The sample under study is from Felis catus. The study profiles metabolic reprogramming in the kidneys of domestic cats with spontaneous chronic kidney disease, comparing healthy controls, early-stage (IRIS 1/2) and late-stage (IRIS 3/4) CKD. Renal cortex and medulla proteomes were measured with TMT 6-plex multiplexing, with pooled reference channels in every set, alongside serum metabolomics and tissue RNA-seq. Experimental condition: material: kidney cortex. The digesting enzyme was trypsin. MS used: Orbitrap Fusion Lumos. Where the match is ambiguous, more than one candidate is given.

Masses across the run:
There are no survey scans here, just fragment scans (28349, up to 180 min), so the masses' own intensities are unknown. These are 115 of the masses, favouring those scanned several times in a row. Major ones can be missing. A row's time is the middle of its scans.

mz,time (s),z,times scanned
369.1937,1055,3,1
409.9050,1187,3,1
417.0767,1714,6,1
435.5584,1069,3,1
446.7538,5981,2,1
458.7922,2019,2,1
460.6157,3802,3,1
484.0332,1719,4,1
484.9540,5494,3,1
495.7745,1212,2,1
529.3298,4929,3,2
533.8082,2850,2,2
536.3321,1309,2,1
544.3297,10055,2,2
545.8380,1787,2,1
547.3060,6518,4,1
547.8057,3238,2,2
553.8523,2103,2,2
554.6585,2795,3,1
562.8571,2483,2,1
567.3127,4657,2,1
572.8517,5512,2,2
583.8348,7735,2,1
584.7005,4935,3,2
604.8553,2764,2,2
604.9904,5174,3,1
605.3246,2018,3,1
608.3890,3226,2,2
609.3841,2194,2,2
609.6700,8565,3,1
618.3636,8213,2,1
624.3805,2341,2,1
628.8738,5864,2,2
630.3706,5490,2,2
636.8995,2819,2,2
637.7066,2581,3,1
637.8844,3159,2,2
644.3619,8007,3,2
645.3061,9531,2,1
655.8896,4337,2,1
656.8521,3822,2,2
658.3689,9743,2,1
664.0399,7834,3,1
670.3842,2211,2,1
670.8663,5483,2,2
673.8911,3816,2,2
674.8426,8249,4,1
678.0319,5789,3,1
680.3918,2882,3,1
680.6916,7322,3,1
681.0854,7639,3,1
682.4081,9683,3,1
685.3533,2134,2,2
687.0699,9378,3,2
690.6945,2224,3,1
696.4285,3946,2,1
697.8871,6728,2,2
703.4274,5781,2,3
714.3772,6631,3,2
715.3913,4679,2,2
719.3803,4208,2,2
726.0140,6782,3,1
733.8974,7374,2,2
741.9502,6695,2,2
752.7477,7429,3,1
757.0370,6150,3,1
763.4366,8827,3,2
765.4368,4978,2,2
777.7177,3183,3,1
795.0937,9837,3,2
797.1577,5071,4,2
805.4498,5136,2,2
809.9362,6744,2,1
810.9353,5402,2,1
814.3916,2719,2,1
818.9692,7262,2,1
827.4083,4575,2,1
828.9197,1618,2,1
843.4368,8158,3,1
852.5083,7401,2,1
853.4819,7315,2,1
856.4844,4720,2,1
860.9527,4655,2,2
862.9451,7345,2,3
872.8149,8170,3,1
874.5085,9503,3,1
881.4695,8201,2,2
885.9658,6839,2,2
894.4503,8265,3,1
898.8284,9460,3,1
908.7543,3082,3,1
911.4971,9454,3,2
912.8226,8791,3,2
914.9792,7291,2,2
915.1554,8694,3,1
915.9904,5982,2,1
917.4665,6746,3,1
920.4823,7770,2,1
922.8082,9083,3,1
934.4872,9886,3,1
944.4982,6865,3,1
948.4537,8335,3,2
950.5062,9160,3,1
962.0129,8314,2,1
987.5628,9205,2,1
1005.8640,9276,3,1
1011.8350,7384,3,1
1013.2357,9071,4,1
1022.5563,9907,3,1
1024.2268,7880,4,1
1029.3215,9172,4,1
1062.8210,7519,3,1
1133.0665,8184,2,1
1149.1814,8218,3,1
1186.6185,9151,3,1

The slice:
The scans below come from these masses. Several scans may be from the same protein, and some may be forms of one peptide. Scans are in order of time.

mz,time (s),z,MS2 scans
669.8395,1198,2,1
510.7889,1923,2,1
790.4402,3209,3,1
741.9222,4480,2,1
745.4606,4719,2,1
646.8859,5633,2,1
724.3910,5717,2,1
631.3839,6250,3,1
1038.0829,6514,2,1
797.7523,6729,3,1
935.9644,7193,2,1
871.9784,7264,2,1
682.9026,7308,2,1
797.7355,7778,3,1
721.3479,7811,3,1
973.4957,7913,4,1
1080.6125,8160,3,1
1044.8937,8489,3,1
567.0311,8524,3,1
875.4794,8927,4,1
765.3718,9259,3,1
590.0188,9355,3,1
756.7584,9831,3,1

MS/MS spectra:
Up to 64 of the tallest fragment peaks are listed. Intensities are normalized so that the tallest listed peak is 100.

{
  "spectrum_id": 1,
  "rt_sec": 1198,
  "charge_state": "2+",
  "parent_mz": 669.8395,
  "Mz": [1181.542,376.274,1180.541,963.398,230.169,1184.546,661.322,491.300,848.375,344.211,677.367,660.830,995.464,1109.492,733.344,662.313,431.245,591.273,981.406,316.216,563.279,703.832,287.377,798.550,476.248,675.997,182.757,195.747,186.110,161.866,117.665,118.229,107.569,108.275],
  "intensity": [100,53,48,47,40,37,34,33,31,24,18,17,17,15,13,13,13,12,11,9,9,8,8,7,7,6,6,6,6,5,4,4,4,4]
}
Suggested sequence: (tmt)-NSC(cam)AADDK(tmt) [very high]
Labelled peaks: 376.274 y1 | 491.300 y2 | 677.367 y4 | 995.464 y7 | 344.211 b1 | 431.245 b2 | 591.273 b3 | 662.313 b4 | 733.344 b5 | 848.375 b6 | 963.398 b7 | 316.216 a1 | 563.279 a3 | 660.830 p-H2O 2+ | 661.322 p-NH3 2+ | 230.169 cleaved tag

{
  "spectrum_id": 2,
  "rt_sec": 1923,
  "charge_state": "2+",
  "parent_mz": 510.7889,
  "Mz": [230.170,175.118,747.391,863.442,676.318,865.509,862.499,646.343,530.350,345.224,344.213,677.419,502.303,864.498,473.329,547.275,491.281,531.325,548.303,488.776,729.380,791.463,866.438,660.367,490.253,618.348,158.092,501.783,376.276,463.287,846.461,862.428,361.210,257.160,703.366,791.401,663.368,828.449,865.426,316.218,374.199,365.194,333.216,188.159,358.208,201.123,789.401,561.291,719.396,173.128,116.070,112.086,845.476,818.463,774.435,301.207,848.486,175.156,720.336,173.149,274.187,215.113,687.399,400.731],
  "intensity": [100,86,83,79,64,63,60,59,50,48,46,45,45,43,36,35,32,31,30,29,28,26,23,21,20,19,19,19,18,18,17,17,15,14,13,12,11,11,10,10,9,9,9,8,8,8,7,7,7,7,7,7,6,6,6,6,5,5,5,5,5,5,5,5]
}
Suggested sequence: (tmt)-MEGVTVR [very high]
Labelled peaks: 175.118 y1 | 274.187 y2 | 531.325 y5 | 660.367 y6 | 361.210 b1 | 490.253 b2 | 547.275 b3 | 646.343 b4 | 747.391 b5 | 846.461 b6 | 158.092 y1-NH3 | 257.160 y2-NH3 | 358.208 y3-NH3 | 729.380 b5-H2O | 828.449 b6-H2O | 333.216 a1 | 618.348 a4 | 719.396 a5 | 818.463 a6 | 501.783 p-H2O 2+ | 112.086 imm(R-NH3) | 230.170 cleaved tag

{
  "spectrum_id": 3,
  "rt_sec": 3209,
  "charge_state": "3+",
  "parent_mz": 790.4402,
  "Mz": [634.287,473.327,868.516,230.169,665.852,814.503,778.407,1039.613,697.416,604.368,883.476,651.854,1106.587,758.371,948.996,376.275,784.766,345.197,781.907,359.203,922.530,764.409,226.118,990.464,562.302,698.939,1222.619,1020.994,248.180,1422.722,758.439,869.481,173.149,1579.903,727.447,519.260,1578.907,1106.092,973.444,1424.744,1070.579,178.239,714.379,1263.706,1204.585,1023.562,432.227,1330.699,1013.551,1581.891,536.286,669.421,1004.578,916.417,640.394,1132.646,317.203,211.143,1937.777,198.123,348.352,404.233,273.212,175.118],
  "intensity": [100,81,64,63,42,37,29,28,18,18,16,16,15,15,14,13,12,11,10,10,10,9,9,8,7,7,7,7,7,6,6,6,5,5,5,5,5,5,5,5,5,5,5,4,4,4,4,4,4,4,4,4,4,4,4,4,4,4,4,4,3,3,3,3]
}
Suggested sequence: (tmt)-DSSDPGQGK(tmt)PQPLMPK(tmt) [very high]
Labelled peaks: 376.275 y1 | 473.327 y2 | 604.368 y3 | 814.503 y5 | 1039.613 y7 | 698.939 y8 2+ | 727.447 y9 2+ | 868.516 y12 2+ | 345.197 b1 | 432.227 b2 | 519.260 b3 | 634.287 b4 | 916.417 b7 | 973.444 b8 | 1330.699 b9 | 665.852 b9 2+ | 714.379 b10 2+ | 778.407 b11 2+ | 883.476 b13 2+ | 948.996 b14 2+ | 317.203 a1 | 404.233 a2 | 784.766 p-NH3 3+ | 198.123 int(PQ-CO) | 211.143 int(PL) | 226.118 int(PQ) | 640.394 int(QGK(tmt)P) | 697.416 int(PGQGK(tmt)) | 230.169 cleaved tag

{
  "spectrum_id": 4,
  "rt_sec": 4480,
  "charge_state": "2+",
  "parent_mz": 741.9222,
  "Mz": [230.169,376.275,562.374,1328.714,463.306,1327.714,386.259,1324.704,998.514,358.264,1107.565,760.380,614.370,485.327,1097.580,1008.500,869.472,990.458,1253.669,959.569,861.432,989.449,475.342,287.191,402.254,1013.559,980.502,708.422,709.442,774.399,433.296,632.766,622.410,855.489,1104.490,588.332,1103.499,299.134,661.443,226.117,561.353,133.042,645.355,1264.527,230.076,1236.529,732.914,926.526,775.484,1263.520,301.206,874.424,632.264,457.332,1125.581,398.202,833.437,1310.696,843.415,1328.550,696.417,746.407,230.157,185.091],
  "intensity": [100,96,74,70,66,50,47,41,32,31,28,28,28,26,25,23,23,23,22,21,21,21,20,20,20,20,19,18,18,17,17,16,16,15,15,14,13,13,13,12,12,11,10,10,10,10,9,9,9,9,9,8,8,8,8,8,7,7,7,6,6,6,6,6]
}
Suggested sequence: (tmt)-GVVEC(cam)SFVK(tmt) [very high]
Labelled peaks: 376.275 y1 | 475.342 y2 | 622.410 y3 | 709.442 y4 | 869.472 y5 | 998.514 y6 | 1097.580 y7 | 287.191 b1 | 386.259 b2 | 485.327 b3 | 614.370 b4 | 774.399 b5 | 861.432 b6 | 1008.500 b7 | 1107.565 b8 | 980.502 y6-H2O | 843.415 b6-H2O | 358.264 a2 | 457.332 a3 | 746.407 a5 | 833.437 a6 | 732.914 p-H2O 2+ | 133.042 imm(C(cam)) | 230.169 cleaved tag

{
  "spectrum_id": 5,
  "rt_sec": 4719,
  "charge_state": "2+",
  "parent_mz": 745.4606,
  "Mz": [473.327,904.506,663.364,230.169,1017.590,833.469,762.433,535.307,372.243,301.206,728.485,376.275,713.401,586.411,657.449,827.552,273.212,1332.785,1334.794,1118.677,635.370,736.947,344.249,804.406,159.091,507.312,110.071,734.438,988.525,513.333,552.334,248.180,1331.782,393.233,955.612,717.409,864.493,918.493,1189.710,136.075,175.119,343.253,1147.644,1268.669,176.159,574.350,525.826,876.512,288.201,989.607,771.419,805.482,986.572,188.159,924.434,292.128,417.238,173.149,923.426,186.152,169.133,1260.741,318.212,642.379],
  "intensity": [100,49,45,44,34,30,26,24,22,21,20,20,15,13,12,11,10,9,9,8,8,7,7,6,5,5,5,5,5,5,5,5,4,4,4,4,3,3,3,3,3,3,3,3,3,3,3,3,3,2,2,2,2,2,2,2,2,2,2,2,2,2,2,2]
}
Suggested sequence: (tmt)-AAYQVAALPK(tmt) [very high]
Labelled peaks: 376.275 y1 | 473.327 y2 | 586.411 y3 | 657.449 y4 | 728.485 y5 | 827.552 y6 | 955.612 y7 | 1118.677 y8 | 1189.710 y9 | 301.206 b1 | 372.243 b2 | 535.307 b3 | 663.364 b4 | 762.433 b5 | 833.469 b6 | 904.506 b7 | 1017.590 b8 | 273.212 a1 | 344.249 a2 | 507.312 a3 | 635.370 a4 | 734.438 a5 | 876.512 a7 | 736.947 p-NH3 2+ | 292.128 int(YQ) | 136.075 imm(Y) | 230.169 cleaved tag

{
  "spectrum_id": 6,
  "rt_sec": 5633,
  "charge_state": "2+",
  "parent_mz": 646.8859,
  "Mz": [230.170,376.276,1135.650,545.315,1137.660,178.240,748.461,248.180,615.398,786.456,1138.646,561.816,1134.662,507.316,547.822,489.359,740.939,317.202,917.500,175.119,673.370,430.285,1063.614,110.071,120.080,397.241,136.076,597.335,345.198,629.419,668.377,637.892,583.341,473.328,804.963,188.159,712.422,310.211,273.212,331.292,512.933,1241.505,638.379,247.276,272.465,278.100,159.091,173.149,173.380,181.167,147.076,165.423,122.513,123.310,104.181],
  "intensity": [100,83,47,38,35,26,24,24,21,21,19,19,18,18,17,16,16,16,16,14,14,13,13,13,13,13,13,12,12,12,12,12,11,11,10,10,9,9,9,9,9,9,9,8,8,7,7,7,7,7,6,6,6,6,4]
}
Suggested sequence: (tmt)-SLDQLMK(tmt) [moderate]
Labelled peaks: 376.276 y1 | 507.316 y2 | 748.461 y4 | 317.202 b1 | 430.285 b2 | 545.315 b3 | 673.370 b4 | 786.456 b5 | 917.500 b6 | 638.379 p-NH3 2+ | 230.170 cleaved tag

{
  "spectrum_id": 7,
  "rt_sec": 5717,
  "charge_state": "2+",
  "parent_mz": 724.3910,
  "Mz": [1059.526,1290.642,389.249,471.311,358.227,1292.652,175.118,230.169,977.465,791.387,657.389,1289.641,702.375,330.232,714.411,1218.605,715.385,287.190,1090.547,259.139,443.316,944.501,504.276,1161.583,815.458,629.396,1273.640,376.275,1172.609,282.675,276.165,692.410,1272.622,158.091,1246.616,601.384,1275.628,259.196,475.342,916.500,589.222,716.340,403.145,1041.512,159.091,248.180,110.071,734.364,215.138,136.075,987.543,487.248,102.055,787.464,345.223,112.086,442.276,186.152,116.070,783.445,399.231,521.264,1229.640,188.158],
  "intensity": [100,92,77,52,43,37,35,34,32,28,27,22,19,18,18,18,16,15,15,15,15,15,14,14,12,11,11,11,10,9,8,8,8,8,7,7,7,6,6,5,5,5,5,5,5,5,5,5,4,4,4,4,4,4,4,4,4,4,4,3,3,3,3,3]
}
Suggested sequence: (tmt)-GALWGTEDITR [very high]
Labelled peaks: 175.118 y1 | 276.165 y2 | 389.249 y3 | 504.276 y4 | 734.364 y6 | 791.387 y7 | 977.465 y8 | 1090.547 y9 | 1161.583 y10 | 287.190 b1 | 358.227 b2 | 471.311 b3 | 657.389 b4 | 714.411 b5 | 815.458 b6 | 944.501 b7 | 1059.526 b8 | 1172.609 b9 | 158.091 y1-NH3 | 259.139 y2-NH3 | 487.248 y4-NH3 | 1041.512 b8-H2O | 259.196 a1 | 330.232 a2 | 443.316 a3 | 629.396 a4 | 787.464 a6 | 916.500 a7 | 715.385 p-H2O 2+ | 215.138 int(IT) | 403.145 int(GTED) | 102.055 imm(E) | 112.086 imm(R-NH3) | 159.091 imm(W) | 230.169 cleaved tag

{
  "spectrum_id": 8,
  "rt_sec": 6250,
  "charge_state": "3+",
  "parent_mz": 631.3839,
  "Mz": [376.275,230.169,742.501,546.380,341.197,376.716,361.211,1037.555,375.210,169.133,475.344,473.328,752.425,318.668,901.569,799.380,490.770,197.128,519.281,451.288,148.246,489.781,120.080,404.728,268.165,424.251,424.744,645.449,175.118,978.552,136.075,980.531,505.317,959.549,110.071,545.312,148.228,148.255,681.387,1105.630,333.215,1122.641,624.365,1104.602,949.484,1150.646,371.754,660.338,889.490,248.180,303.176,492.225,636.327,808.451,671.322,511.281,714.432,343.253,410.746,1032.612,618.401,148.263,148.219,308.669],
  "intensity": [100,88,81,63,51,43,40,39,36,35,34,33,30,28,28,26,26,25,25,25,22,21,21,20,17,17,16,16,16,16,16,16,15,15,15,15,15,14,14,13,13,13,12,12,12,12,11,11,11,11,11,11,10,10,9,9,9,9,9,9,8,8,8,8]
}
Suggested sequence: (tmt)-GHSLGALDGIPVAVK(tmt) [very high]
Labelled peaks: 376.275 y1 | 475.344 y2 | 546.380 y3 | 645.449 y4 | 742.501 y5 | 371.754 y5 2+ | 424.251 b2 | 511.281 b3 | 624.365 b4 | 681.387 b5 | 341.197 b5 2+ | 752.425 b6 | 376.716 b6 2+ | 980.531 b8 | 490.770 b8 2+ | 1037.555 b9 | 519.281 b9 2+ | 1150.646 b10 | 505.317 y8-H2O 2+ | 1122.641 a10 | 169.133 int(PV-CO) | 197.128 int(PV) | 268.165 int(GIP) | 110.071 imm(H) | 230.169 cleaved tag

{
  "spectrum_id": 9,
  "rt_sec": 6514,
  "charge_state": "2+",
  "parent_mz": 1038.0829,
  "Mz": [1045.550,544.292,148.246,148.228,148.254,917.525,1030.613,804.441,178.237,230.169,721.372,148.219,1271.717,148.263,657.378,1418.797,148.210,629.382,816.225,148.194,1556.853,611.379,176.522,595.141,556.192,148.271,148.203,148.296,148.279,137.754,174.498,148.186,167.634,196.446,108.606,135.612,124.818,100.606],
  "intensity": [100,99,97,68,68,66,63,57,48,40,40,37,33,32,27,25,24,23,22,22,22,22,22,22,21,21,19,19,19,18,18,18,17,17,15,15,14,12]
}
Suggested sequence: (tmt)-QGEIFLLPAGVPHSPQR [high]
Labelled peaks: 721.372 y6 | 1045.550 y10 | 1271.717 y12 | 1418.797 y13 | 544.292 b3 | 657.378 b4 | 804.441 b5 | 917.525 b6 | 1030.613 b7 | 629.382 a4 | 230.169 cleaved tag

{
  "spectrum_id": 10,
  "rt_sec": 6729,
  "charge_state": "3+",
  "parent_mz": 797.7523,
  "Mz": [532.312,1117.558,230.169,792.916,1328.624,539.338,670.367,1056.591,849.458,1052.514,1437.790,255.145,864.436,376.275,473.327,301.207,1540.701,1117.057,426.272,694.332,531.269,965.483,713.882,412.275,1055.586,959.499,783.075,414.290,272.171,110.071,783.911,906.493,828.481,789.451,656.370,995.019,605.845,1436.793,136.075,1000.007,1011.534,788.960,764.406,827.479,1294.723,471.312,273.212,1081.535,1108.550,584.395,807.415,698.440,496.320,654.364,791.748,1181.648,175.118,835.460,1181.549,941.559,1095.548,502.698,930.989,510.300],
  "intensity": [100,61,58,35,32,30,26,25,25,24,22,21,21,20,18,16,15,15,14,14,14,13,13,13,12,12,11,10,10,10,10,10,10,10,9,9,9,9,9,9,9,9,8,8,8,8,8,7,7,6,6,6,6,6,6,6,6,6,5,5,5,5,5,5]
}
Suggested sequence: (tmt)-YK(tmt)TPDFESTGLYGAMPR [very high]
Labelled peaks: 175.118 y1 | 272.171 y2 | 531.269 y5 | 694.332 y6 | 807.415 y7 | 864.436 y8 | 965.483 y9 | 1052.514 y10 | 1181.549 y11 | 1328.624 y12 | 1540.701 y14 | 1000.007 y16 2+ | 426.272 b3 2+ | 532.312 b5 2+ | 605.845 b6 2+ | 670.367 b7 2+ | 713.882 b8 2+ | 764.406 b9 2+ | 792.916 b10 2+ | 849.458 b11 2+ | 930.989 b12 2+ | 959.499 b13 2+ | 995.019 b14 2+ | 255.145 y2-NH3 | 783.911 b10-H2O 2+ | 791.748 p-H2O 3+ | 136.075 imm(Y) | 230.169 cleaved tag

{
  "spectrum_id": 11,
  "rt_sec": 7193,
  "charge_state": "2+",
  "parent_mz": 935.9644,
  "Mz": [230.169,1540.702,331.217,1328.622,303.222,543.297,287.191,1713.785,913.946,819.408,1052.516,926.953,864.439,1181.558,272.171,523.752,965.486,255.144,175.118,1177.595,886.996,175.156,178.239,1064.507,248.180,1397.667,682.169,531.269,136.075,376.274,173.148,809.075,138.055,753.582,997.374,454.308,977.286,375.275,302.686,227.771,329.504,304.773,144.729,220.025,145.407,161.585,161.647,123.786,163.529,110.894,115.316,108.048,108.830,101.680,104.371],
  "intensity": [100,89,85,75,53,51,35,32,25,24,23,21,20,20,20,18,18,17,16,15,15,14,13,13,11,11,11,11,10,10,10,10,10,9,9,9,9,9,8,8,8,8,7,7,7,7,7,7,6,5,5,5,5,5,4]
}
Against scan 10, this peptide measures about 520.32 Da lighter. Shared peaks include that scan's y2, y5, y8, y9, y10, y11, y12 and y14.
Suggested sequence: (tmt)-TPDFESTGLYGAMPR [very high]
Labelled peaks: 175.118 y1 | 272.171 y2 | 531.269 y5 | 864.439 y8 | 965.486 y9 | 1052.516 y10 | 1181.558 y11 | 1328.622 y12 | 1540.702 y14 | 331.217 b1 | 543.297 b3 | 819.408 b5 | 1064.507 b8 | 1177.595 b9 | 1397.667 b11 | 255.144 y2-NH3 | 303.222 a1 | 926.953 p-H2O 2+ | 136.075 imm(Y) | 230.169 cleaved tag

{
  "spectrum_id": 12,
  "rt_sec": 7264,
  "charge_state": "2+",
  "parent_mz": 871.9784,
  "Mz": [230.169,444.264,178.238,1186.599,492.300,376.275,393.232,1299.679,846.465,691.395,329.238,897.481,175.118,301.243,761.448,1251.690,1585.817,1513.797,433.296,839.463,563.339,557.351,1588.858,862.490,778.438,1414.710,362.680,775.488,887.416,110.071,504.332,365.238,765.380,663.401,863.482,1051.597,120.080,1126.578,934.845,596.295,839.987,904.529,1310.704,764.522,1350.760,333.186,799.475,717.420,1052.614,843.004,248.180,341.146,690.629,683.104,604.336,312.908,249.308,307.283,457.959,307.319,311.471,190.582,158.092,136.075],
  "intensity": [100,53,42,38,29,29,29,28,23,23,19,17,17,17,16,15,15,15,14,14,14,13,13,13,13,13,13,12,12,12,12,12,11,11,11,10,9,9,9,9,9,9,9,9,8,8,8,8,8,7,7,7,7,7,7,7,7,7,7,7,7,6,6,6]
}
Suggested sequence: (tmt)-VDLPQDQ(deam)LTAVTGR [very high]
Labelled peaks: 175.118 y1 | 333.186 y3 | 604.336 y6 | 717.420 y7 | 846.465 y8 | 1186.599 y11 | 1299.679 y12 | 1414.710 y13 | 329.238 b1 | 444.264 b2 | 557.351 b3 | 897.481 b6 | 158.092 y1-NH3 | 301.243 a1 | 341.146 int(PQD) | 230.169 cleaved tag

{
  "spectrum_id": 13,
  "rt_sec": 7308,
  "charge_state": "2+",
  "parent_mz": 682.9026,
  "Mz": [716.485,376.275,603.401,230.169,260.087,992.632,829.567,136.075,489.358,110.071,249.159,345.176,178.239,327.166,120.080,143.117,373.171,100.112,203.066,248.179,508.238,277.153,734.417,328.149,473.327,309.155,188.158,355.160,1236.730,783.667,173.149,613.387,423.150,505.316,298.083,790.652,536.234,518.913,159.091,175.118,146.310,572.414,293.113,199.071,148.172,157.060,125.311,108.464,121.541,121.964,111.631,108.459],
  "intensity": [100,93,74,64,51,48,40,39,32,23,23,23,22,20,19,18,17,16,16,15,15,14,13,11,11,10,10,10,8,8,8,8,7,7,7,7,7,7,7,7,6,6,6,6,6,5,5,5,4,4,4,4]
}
Suggested sequence: unassigned

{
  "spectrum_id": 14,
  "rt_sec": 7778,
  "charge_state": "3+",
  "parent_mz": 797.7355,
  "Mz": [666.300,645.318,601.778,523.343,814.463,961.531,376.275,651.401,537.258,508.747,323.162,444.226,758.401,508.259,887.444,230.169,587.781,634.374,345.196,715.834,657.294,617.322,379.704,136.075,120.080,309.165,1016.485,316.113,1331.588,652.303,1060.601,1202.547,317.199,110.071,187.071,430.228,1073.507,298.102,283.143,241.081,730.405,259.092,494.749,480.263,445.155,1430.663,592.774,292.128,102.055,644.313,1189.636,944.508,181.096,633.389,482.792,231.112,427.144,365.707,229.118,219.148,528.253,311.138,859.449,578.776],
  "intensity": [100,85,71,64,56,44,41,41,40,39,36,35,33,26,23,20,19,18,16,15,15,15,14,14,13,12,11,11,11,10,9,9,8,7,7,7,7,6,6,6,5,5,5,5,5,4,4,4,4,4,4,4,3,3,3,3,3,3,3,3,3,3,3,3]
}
Suggested sequence: (tmt)-DYHIEEGEEVFYQFK(tmt) [very high]
Labelled peaks: 376.275 y1 | 523.343 y2 | 651.401 y3 | 814.463 y4 | 961.531 y5 | 1060.601 y6 | 1189.636 y7 | 345.196 b1 | 508.259 b2 | 645.318 b3 | 323.162 b3 2+ | 758.401 b4 | 379.704 b4 2+ | 887.444 b5 | 444.226 b5 2+ | 1016.485 b6 | 508.747 b6 2+ | 1073.507 b7 | 537.258 b7 2+ | 1202.547 b8 | 601.778 b8 2+ | 1331.588 b9 | 666.300 b9 2+ | 1430.663 b10 | 715.834 b10 2+ | 633.389 y3-H2O | 634.374 y3-NH3 | 944.508 y5-NH3 | 528.253 b7-H2O 2+ | 592.774 b8-H2O 2+ | 657.294 b9-H2O 2+ | 317.199 a1 | 480.263 a2 | 617.322 a3 | 730.405 a4 | 859.449 a5 | 187.071 int(EG) | 229.118 int(EV) | 241.081 int(EE-H2O) | 259.092 int(EE) | 283.143 int(FY-CO) | 292.128 int(YQ) | 298.102 int(EEG-H2O) | 311.138 int(FY) | 316.113 int(EEG) | 445.155 int(EEGE) | 102.055 imm(E) | 110.071 imm(H) | 120.080 imm(F) | 136.075 imm(Y) | 230.169 cleaved tag

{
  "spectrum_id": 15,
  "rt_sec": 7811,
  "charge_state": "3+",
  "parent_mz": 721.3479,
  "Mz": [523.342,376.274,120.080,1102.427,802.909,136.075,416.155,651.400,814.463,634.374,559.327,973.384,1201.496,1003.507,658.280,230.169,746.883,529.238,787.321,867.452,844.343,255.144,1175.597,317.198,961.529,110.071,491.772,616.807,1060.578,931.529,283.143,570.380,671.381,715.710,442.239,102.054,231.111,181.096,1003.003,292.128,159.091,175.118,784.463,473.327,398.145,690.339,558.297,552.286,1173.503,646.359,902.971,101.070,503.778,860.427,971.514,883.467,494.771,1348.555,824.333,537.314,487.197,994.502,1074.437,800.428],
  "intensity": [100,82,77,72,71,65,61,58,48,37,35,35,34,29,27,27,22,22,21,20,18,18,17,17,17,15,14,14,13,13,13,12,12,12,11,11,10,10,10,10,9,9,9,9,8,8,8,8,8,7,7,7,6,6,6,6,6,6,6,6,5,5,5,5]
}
Relative to scan 14, the neutral mass is about 229.16 Da lighter. Recurring here: that scan's y1, y2, y3, y4 and y5. Moved by the same mass: scan 14's b3 to 416.155, b4 to 529.238, b5 to 658.280, b6 to 787.321, b7 to 844.343.
Suggested sequence: DYHIEEGEEVFYQFK(tmt) [very high]
Labelled peaks: 376.274 y1 | 523.342 y2 | 651.400 y3 | 814.463 y4 | 961.529 y5 | 416.155 b3 | 529.238 b4 | 658.280 b5 | 787.321 b6 | 844.343 b7 | 973.384 b8 | 487.197 b8 2+ | 1102.427 b9 | 1201.496 b10 | 1348.555 b11 | 634.374 y3-NH3 | 398.145 b3-H2O | 1074.437 a9 | 1173.503 a10 | 292.128 int(YQ) | 101.070 imm(Q) | 102.054 imm(E) | 110.071 imm(H) | 120.080 imm(F) | 136.075 imm(Y) | 230.169 cleaved tag

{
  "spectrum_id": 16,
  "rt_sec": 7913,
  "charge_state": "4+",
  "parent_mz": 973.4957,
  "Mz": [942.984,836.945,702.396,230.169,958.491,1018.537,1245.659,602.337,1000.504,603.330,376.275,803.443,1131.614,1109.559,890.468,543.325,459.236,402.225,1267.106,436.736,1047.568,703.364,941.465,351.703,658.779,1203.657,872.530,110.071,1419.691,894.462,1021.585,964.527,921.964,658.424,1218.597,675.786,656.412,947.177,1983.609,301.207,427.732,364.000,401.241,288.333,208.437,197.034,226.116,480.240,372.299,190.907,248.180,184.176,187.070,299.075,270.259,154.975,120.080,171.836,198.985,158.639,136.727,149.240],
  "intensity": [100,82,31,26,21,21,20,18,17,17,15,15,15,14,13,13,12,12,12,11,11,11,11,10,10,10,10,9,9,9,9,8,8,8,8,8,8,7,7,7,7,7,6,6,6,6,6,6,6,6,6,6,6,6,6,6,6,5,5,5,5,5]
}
Suggested sequence: (tmt)-GSTQVTSQLNIGEEAFDPDGPISDRPMSNLEK(tmt) [very high]
Labelled peaks: 376.275 y1 | 1047.568 y7 | 1203.657 y8 | 602.337 y8 2+ | 703.364 y10 2+ | 836.945 y13 2+ | 894.462 y14 2+ | 942.984 y15 2+ | 1000.504 y16 2+ | 1109.559 y18 2+ | 1267.106 y21 2+ | 603.330 b4 | 702.396 b5 | 803.443 b6 | 890.468 b7 | 1018.537 b8 | 1131.614 b9 | 1245.659 b10 | 401.241 y5-H2O 2+ | 187.070 int(GE) | 120.080 imm(F) | 230.169 cleaved tag

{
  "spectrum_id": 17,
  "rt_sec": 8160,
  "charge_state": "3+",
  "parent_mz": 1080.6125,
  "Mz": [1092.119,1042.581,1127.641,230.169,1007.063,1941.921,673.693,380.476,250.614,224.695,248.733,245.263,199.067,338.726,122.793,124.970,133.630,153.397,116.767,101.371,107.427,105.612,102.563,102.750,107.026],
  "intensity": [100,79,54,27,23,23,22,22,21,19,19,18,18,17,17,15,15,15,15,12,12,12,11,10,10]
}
Suggested sequence: AAYQVAALPK(tmt)GSRVEIEAVAVQGPLTTASL [low]
Labelled peaks: 1007.063 b17 2+ | 1042.581 b18 2+ | 1092.119 b19 2+ | 1127.641 b20 2+ | 230.169 cleaved tag

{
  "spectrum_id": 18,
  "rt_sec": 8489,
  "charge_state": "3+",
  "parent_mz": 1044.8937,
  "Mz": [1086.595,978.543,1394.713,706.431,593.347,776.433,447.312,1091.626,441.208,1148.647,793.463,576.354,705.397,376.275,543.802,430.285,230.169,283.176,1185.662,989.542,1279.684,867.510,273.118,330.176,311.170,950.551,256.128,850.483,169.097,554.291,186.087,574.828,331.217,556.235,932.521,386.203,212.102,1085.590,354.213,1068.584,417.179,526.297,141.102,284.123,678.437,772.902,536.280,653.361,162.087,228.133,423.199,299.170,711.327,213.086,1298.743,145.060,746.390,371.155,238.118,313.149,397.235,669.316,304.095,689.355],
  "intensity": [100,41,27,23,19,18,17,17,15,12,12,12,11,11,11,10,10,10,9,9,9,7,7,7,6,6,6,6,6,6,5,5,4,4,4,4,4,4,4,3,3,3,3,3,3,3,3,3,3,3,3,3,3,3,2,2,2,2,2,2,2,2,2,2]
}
Suggested sequence: (tmt)-TVYISGQIGMDPASGQLVPGGVAEEAK(tmt) [very high]
Labelled peaks: 376.275 y1 | 447.312 y2 | 576.354 y3 | 705.397 y4 | 776.433 y5 | 932.521 y7 | 989.542 y8 | 1086.595 y9 | 543.802 y9 2+ | 1185.662 y10 | 1298.743 y11 | 331.217 b1 | 430.285 b2 | 593.347 b3 | 706.431 b4 | 793.463 b5 | 850.483 b6 | 978.543 b7 | 1091.626 b8 | 1148.647 b9 | 1279.684 b10 | 1394.713 b11 | 1068.584 y9-H2O | 678.437 a4 | 950.551 a7 | 141.102 int(PA-CO) | 145.060 int(SG) | 169.097 int(PA) | 186.087 int(GQ) | 212.102 int(PGG) | 213.086 int(DP) | 228.133 int(GVA) | 238.118 int(PAS-H2O) | 256.128 int(PAS) | 273.118 int(SGQ) | 284.123 int(DPA) | 299.170 int(GQI) | 304.095 int(GMD) | 311.170 int(VPGG) | 313.149 int(PASG) | 371.155 int(DPAS) | 386.203 int(ISGQ) | 417.179 int(IGMD) | 441.208 int(PASGQ) | 554.291 int(PASGQL) | 230.169 cleaved tag

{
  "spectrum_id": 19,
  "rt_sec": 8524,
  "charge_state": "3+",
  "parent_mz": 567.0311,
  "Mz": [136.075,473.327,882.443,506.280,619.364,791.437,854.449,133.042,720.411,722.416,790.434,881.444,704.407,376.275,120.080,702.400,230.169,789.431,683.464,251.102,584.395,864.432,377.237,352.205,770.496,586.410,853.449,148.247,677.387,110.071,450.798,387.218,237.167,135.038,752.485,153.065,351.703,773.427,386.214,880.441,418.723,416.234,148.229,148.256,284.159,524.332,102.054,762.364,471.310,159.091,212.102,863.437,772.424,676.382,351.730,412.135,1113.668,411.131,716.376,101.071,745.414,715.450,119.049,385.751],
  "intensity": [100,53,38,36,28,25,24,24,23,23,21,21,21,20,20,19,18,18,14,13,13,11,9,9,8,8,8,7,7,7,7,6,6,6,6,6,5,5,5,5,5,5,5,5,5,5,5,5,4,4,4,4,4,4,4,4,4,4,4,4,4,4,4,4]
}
Suggested sequence: (tmt)-IQIVSLTELPK(tmt) [very high]
Labelled peaks: 376.275 y1 | 473.327 y2 | 237.167 y2 2+ | 586.410 y3 | 715.450 y4 | 471.310 b2 | 584.395 b3 | 683.464 b4 | 770.496 b5 | 1113.668 b8 | 752.485 b5-H2O | 101.071 imm(Q) | 102.054 imm(E) | 230.169 cleaved tag

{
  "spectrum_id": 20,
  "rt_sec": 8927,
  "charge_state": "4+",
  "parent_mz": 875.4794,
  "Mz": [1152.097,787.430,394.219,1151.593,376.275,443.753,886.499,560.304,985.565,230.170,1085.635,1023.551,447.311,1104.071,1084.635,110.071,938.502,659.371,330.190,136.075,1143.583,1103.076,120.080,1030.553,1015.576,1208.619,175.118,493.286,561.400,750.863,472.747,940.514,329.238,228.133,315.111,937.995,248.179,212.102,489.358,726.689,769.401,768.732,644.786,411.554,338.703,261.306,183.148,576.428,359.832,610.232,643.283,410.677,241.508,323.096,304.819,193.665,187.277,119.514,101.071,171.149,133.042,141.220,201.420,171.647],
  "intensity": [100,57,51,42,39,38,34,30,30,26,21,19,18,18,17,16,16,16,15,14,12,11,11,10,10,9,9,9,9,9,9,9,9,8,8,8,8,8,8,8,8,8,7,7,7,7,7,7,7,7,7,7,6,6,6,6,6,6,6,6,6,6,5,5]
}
Suggested sequence: (tmt)-VAC(cam)VQVVVIPC(cam)GITNALSEEDRDALIAK(tmt) [high]
Labelled peaks: 376.275 y1 | 447.311 y2 | 937.995 y15 2+ | 1103.076 y18 2+ | 1151.593 y19 2+ | 329.238 b1 | 560.304 b3 | 659.371 b4 | 787.430 b5 | 886.499 b6 | 985.565 b7 | 1084.635 b8 | 315.111 int(PC(cam)G) | 643.283 int(PC(cam)GITN) | 101.071 imm(Q) | 133.042 imm(C(cam)) | 230.170 cleaved tag | 938.502 y15 2+ isotope | 1085.635 b8 isotope | 1152.097 y19 2+ isotope

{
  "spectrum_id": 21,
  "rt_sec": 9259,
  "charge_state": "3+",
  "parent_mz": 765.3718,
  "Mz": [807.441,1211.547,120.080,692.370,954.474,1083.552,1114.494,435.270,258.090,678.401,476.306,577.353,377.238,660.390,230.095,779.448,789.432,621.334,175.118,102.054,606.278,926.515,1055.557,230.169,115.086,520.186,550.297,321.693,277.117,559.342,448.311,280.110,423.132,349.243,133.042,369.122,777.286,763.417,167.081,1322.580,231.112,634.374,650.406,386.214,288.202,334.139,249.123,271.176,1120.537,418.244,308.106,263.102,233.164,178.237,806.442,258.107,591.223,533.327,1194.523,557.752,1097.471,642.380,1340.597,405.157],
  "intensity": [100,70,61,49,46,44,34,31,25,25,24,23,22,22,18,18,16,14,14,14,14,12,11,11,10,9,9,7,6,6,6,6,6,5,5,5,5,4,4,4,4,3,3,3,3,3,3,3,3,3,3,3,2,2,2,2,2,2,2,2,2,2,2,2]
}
Suggested sequence: (tmt)-FVTTEFEPC(cam)FDAADFIR [very high]
Labelled peaks: 175.118 y1 | 288.202 y2 | 435.270 y3 | 550.297 y4 | 621.334 y5 | 692.370 y6 | 954.474 y8 | 1114.494 y9 | 557.752 y9 2+ | 1211.547 y10 | 606.278 y10 2+ | 1340.597 y11 | 377.238 b1 | 476.306 b2 | 577.353 b3 | 678.401 b4 | 807.441 b5 | 1083.552 b7 | 271.176 y2-NH3 | 418.244 y3-NH3 | 1097.471 y9-NH3 | 1194.523 y10-NH3 | 1322.580 y11-H2O | 559.342 b3-H2O | 660.390 b4-H2O | 789.432 b5-H2O | 349.243 a1 | 448.311 a2 | 650.406 a4 | 779.448 a5 | 1055.557 a7 | 230.095 int(PC(cam)-CO) | 249.123 int(EF-CO) | 258.090 int(PC(cam)) | 258.107 int(DAA) | 263.102 int(FD) | 277.117 int(EF) | 280.110 int(C(cam)F-CO) | 308.106 int(C(cam)F) | 334.139 int(FDA) | 405.157 int(PC(cam)F) | 423.132 int(C(cam)FD) | 520.186 int(PC(cam)FD) | 591.223 int(PC(cam)FDA) | 102.054 imm(E) | 120.080 imm(F) | 133.042 imm(C(cam)) | 230.169 cleaved tag

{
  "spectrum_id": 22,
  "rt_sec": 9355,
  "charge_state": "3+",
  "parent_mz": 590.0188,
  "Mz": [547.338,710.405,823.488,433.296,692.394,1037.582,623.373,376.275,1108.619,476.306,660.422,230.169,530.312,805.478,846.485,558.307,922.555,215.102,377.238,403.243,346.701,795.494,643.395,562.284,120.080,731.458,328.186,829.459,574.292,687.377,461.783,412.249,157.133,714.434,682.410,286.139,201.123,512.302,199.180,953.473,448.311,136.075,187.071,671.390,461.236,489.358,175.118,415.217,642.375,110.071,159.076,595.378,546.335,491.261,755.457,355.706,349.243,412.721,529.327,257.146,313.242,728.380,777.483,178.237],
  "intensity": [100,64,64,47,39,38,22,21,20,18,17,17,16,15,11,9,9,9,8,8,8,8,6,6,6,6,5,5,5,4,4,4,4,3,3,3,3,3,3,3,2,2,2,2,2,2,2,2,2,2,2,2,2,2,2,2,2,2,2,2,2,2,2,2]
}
Suggested sequence: (tmt)-FVFSLVDAINGK(tmt) [very high]
Labelled peaks: 376.275 y1 | 433.296 y2 | 547.338 y3 | 660.422 y4 | 731.458 y5 | 846.485 y6 | 377.238 b1 | 476.306 b2 | 623.373 b3 | 710.405 b4 | 823.488 b5 | 922.555 b6 | 1037.582 b7 | 1108.619 b8 | 529.327 y3-H2O | 530.312 y3-NH3 | 643.395 y4-NH3 | 714.434 y5-NH3 | 829.459 y6-NH3 | 692.394 b4-H2O | 805.478 b5-H2O | 349.243 a1 | 448.311 a2 | 595.378 a3 | 682.410 a4 | 795.494 a5 | 159.076 int(DA-CO) | 187.071 int(DA) | 201.123 int(SL) | 215.102 int(VD) | 286.139 int(VDA) | 328.186 int(LVD) | 415.217 int(SLVD) | 120.080 imm(F) | 230.169 cleaved tag

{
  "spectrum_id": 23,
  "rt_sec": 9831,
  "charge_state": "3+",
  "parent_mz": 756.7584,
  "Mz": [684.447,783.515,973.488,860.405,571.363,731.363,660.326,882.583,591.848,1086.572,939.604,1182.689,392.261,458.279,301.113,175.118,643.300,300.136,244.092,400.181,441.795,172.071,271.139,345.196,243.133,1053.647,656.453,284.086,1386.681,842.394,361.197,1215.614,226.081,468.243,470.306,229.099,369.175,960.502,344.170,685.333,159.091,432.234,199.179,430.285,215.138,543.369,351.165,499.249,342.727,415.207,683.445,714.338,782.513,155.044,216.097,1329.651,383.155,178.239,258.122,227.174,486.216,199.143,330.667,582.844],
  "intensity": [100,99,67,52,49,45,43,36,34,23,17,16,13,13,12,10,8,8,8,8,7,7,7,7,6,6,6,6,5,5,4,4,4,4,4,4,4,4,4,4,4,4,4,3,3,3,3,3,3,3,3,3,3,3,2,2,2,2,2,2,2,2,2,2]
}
Suggested sequence: (tmt)-DILIVVGNEIIEAPMAWR [very high]
Labelled peaks: 175.118 y1 | 361.197 y2 | 432.234 y3 | 660.326 y5 | 330.667 y5 2+ | 731.363 y6 | 860.405 y7 | 973.488 y8 | 1086.572 y9 | 1215.614 y10 | 1329.651 y11 | 1386.681 y12 | 345.196 b1 | 458.279 b2 | 571.363 b3 | 684.447 b4 | 783.515 b5 | 882.583 b6 | 939.604 b7 | 1053.647 b8 | 1182.689 b9 | 344.170 y2-NH3 | 415.207 y3-NH3 | 643.300 y5-NH3 | 714.338 y6-NH3 | 842.394 y7-H2O | 685.333 y12-NH3 2+ | 430.285 a2 | 543.369 a3 | 656.453 a4 | 172.071 int(GN) | 199.143 int(VV) | 199.179 int(IL-CO) | 215.138 int(EI-CO) | 216.097 int(NE-CO) | 226.081 int(NE-H2O) | 227.174 int(IL) | 229.099 int(PM) | 243.133 int(EI) | 244.092 int(NE) | 258.122 int(AW) | 271.139 int(VGN) | 300.136 int(APM) | 301.113 int(GNE) | 400.181 int(VGNE) | 486.216 int(PMAW) | 159.091 imm(W)

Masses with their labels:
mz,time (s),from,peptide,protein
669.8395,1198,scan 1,(tmt)-NSC(cam)AADDK(tmt),GATM
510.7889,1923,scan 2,(tmt)-MEGVTVR,GATM
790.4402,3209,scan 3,(tmt)-DSSDPGQGK(tmt)PQPLMPK(tmt),LAD1
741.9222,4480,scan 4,(tmt)-GVVEC(cam)SFVK(tmt),MDH2
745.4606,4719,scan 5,(tmt)-AAYQVAALPK(tmt),2-iminobutanoate/2-iminopropanoate deaminase (A0ABI7YKF6)
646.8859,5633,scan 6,(tmt)-SLDQLMK(tmt) (uncertain),"MYO7B, if the peptide is right"
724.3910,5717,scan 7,(tmt)-GALWGTEDITR,Aspartate dehydrogenase domain-containing protein (A0ABI8AL06)
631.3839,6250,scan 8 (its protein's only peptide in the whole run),(tmt)-GHSLGALDGIPVAVK(tmt),QRSL1 (rests on one peptide)
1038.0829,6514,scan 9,(tmt)-QGEIFLLPAGVPHSPQR,HAAO
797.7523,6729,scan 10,(tmt)-YK(tmt)TPDFESTGLYGAMPR,GATM
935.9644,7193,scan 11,(tmt)-TPDFESTGLYGAMPR,GATM
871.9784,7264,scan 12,(tmt)-VDLPQDQ(deam)LTAVTGR,MDH2
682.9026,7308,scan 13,no label,-
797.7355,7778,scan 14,(tmt)-DYHIEEGEEVFYQFK(tmt),HAAO
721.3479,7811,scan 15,DYHIEEGEEVFYQFK(tmt),HAAO
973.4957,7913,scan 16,(tmt)-GSTQVTSQLNIGEEAFDPDGPISDRPMSNLEK(tmt),MYO7B
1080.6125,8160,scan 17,AAYQVAALPK(tmt)GSRVEIEAVAVQGPLTTASL (uncertain),"2-iminobutanoate/2-iminopropanoate deaminase (A0ABI7YKF6), if the peptide is right"
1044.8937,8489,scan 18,(tmt)-TVYISGQIGMDPASGQLVPGGVAEEAK(tmt),2-iminobutanoate/2-iminopropanoate deaminase (A0ABI7YKF6)
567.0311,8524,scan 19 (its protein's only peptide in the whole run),(tmt)-IQIVSLTELPK(tmt),ALG1 (rests on one peptide)
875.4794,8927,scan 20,(tmt)-VAC(cam)VQVVVIPC(cam)GITNALSEEDRDALIAK(tmt),EPRS1
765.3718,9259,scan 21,(tmt)-FVTTEFEPC(cam)FDAADFIR,GATM
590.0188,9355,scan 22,(tmt)-FVFSLVDAINGK(tmt),MDH2
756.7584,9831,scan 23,(tmt)-DILIVVGNEIIEAPMAWR,GATM

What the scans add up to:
- Scans 1, 2, 10, 11, 21 and 23: 6 peptides of Glycine amidinotransferase (GATM, A0ABI8A4C5). These scans cover residues 80-87, 168-174, 185-219 and 276-292 of its 455 residues.
- Scans 4, 12 and 22: 3 peptides of Malate dehydrogenase, mitochondrial (MDH2, K0J107). These scans cover residues 216-229, 258-269 and 271-279 of its 338 residues.
- Scans 5 and 18: 2 peptides of 2-iminobutanoate/2-iminopropanoate deaminase (A0ABI7YKF6). These scans cover residues 194-220 and 272-281 of its 301 residues. Scan 17 may belong here too.
- Scans 9, 14 and 15: 2 peptides of 3-hydroxyanthranilate 3,4-dioxygenase (HAAO, A0ABI7XLV2). These scans cover residues 45-59 and 79-95 of its 261 residues.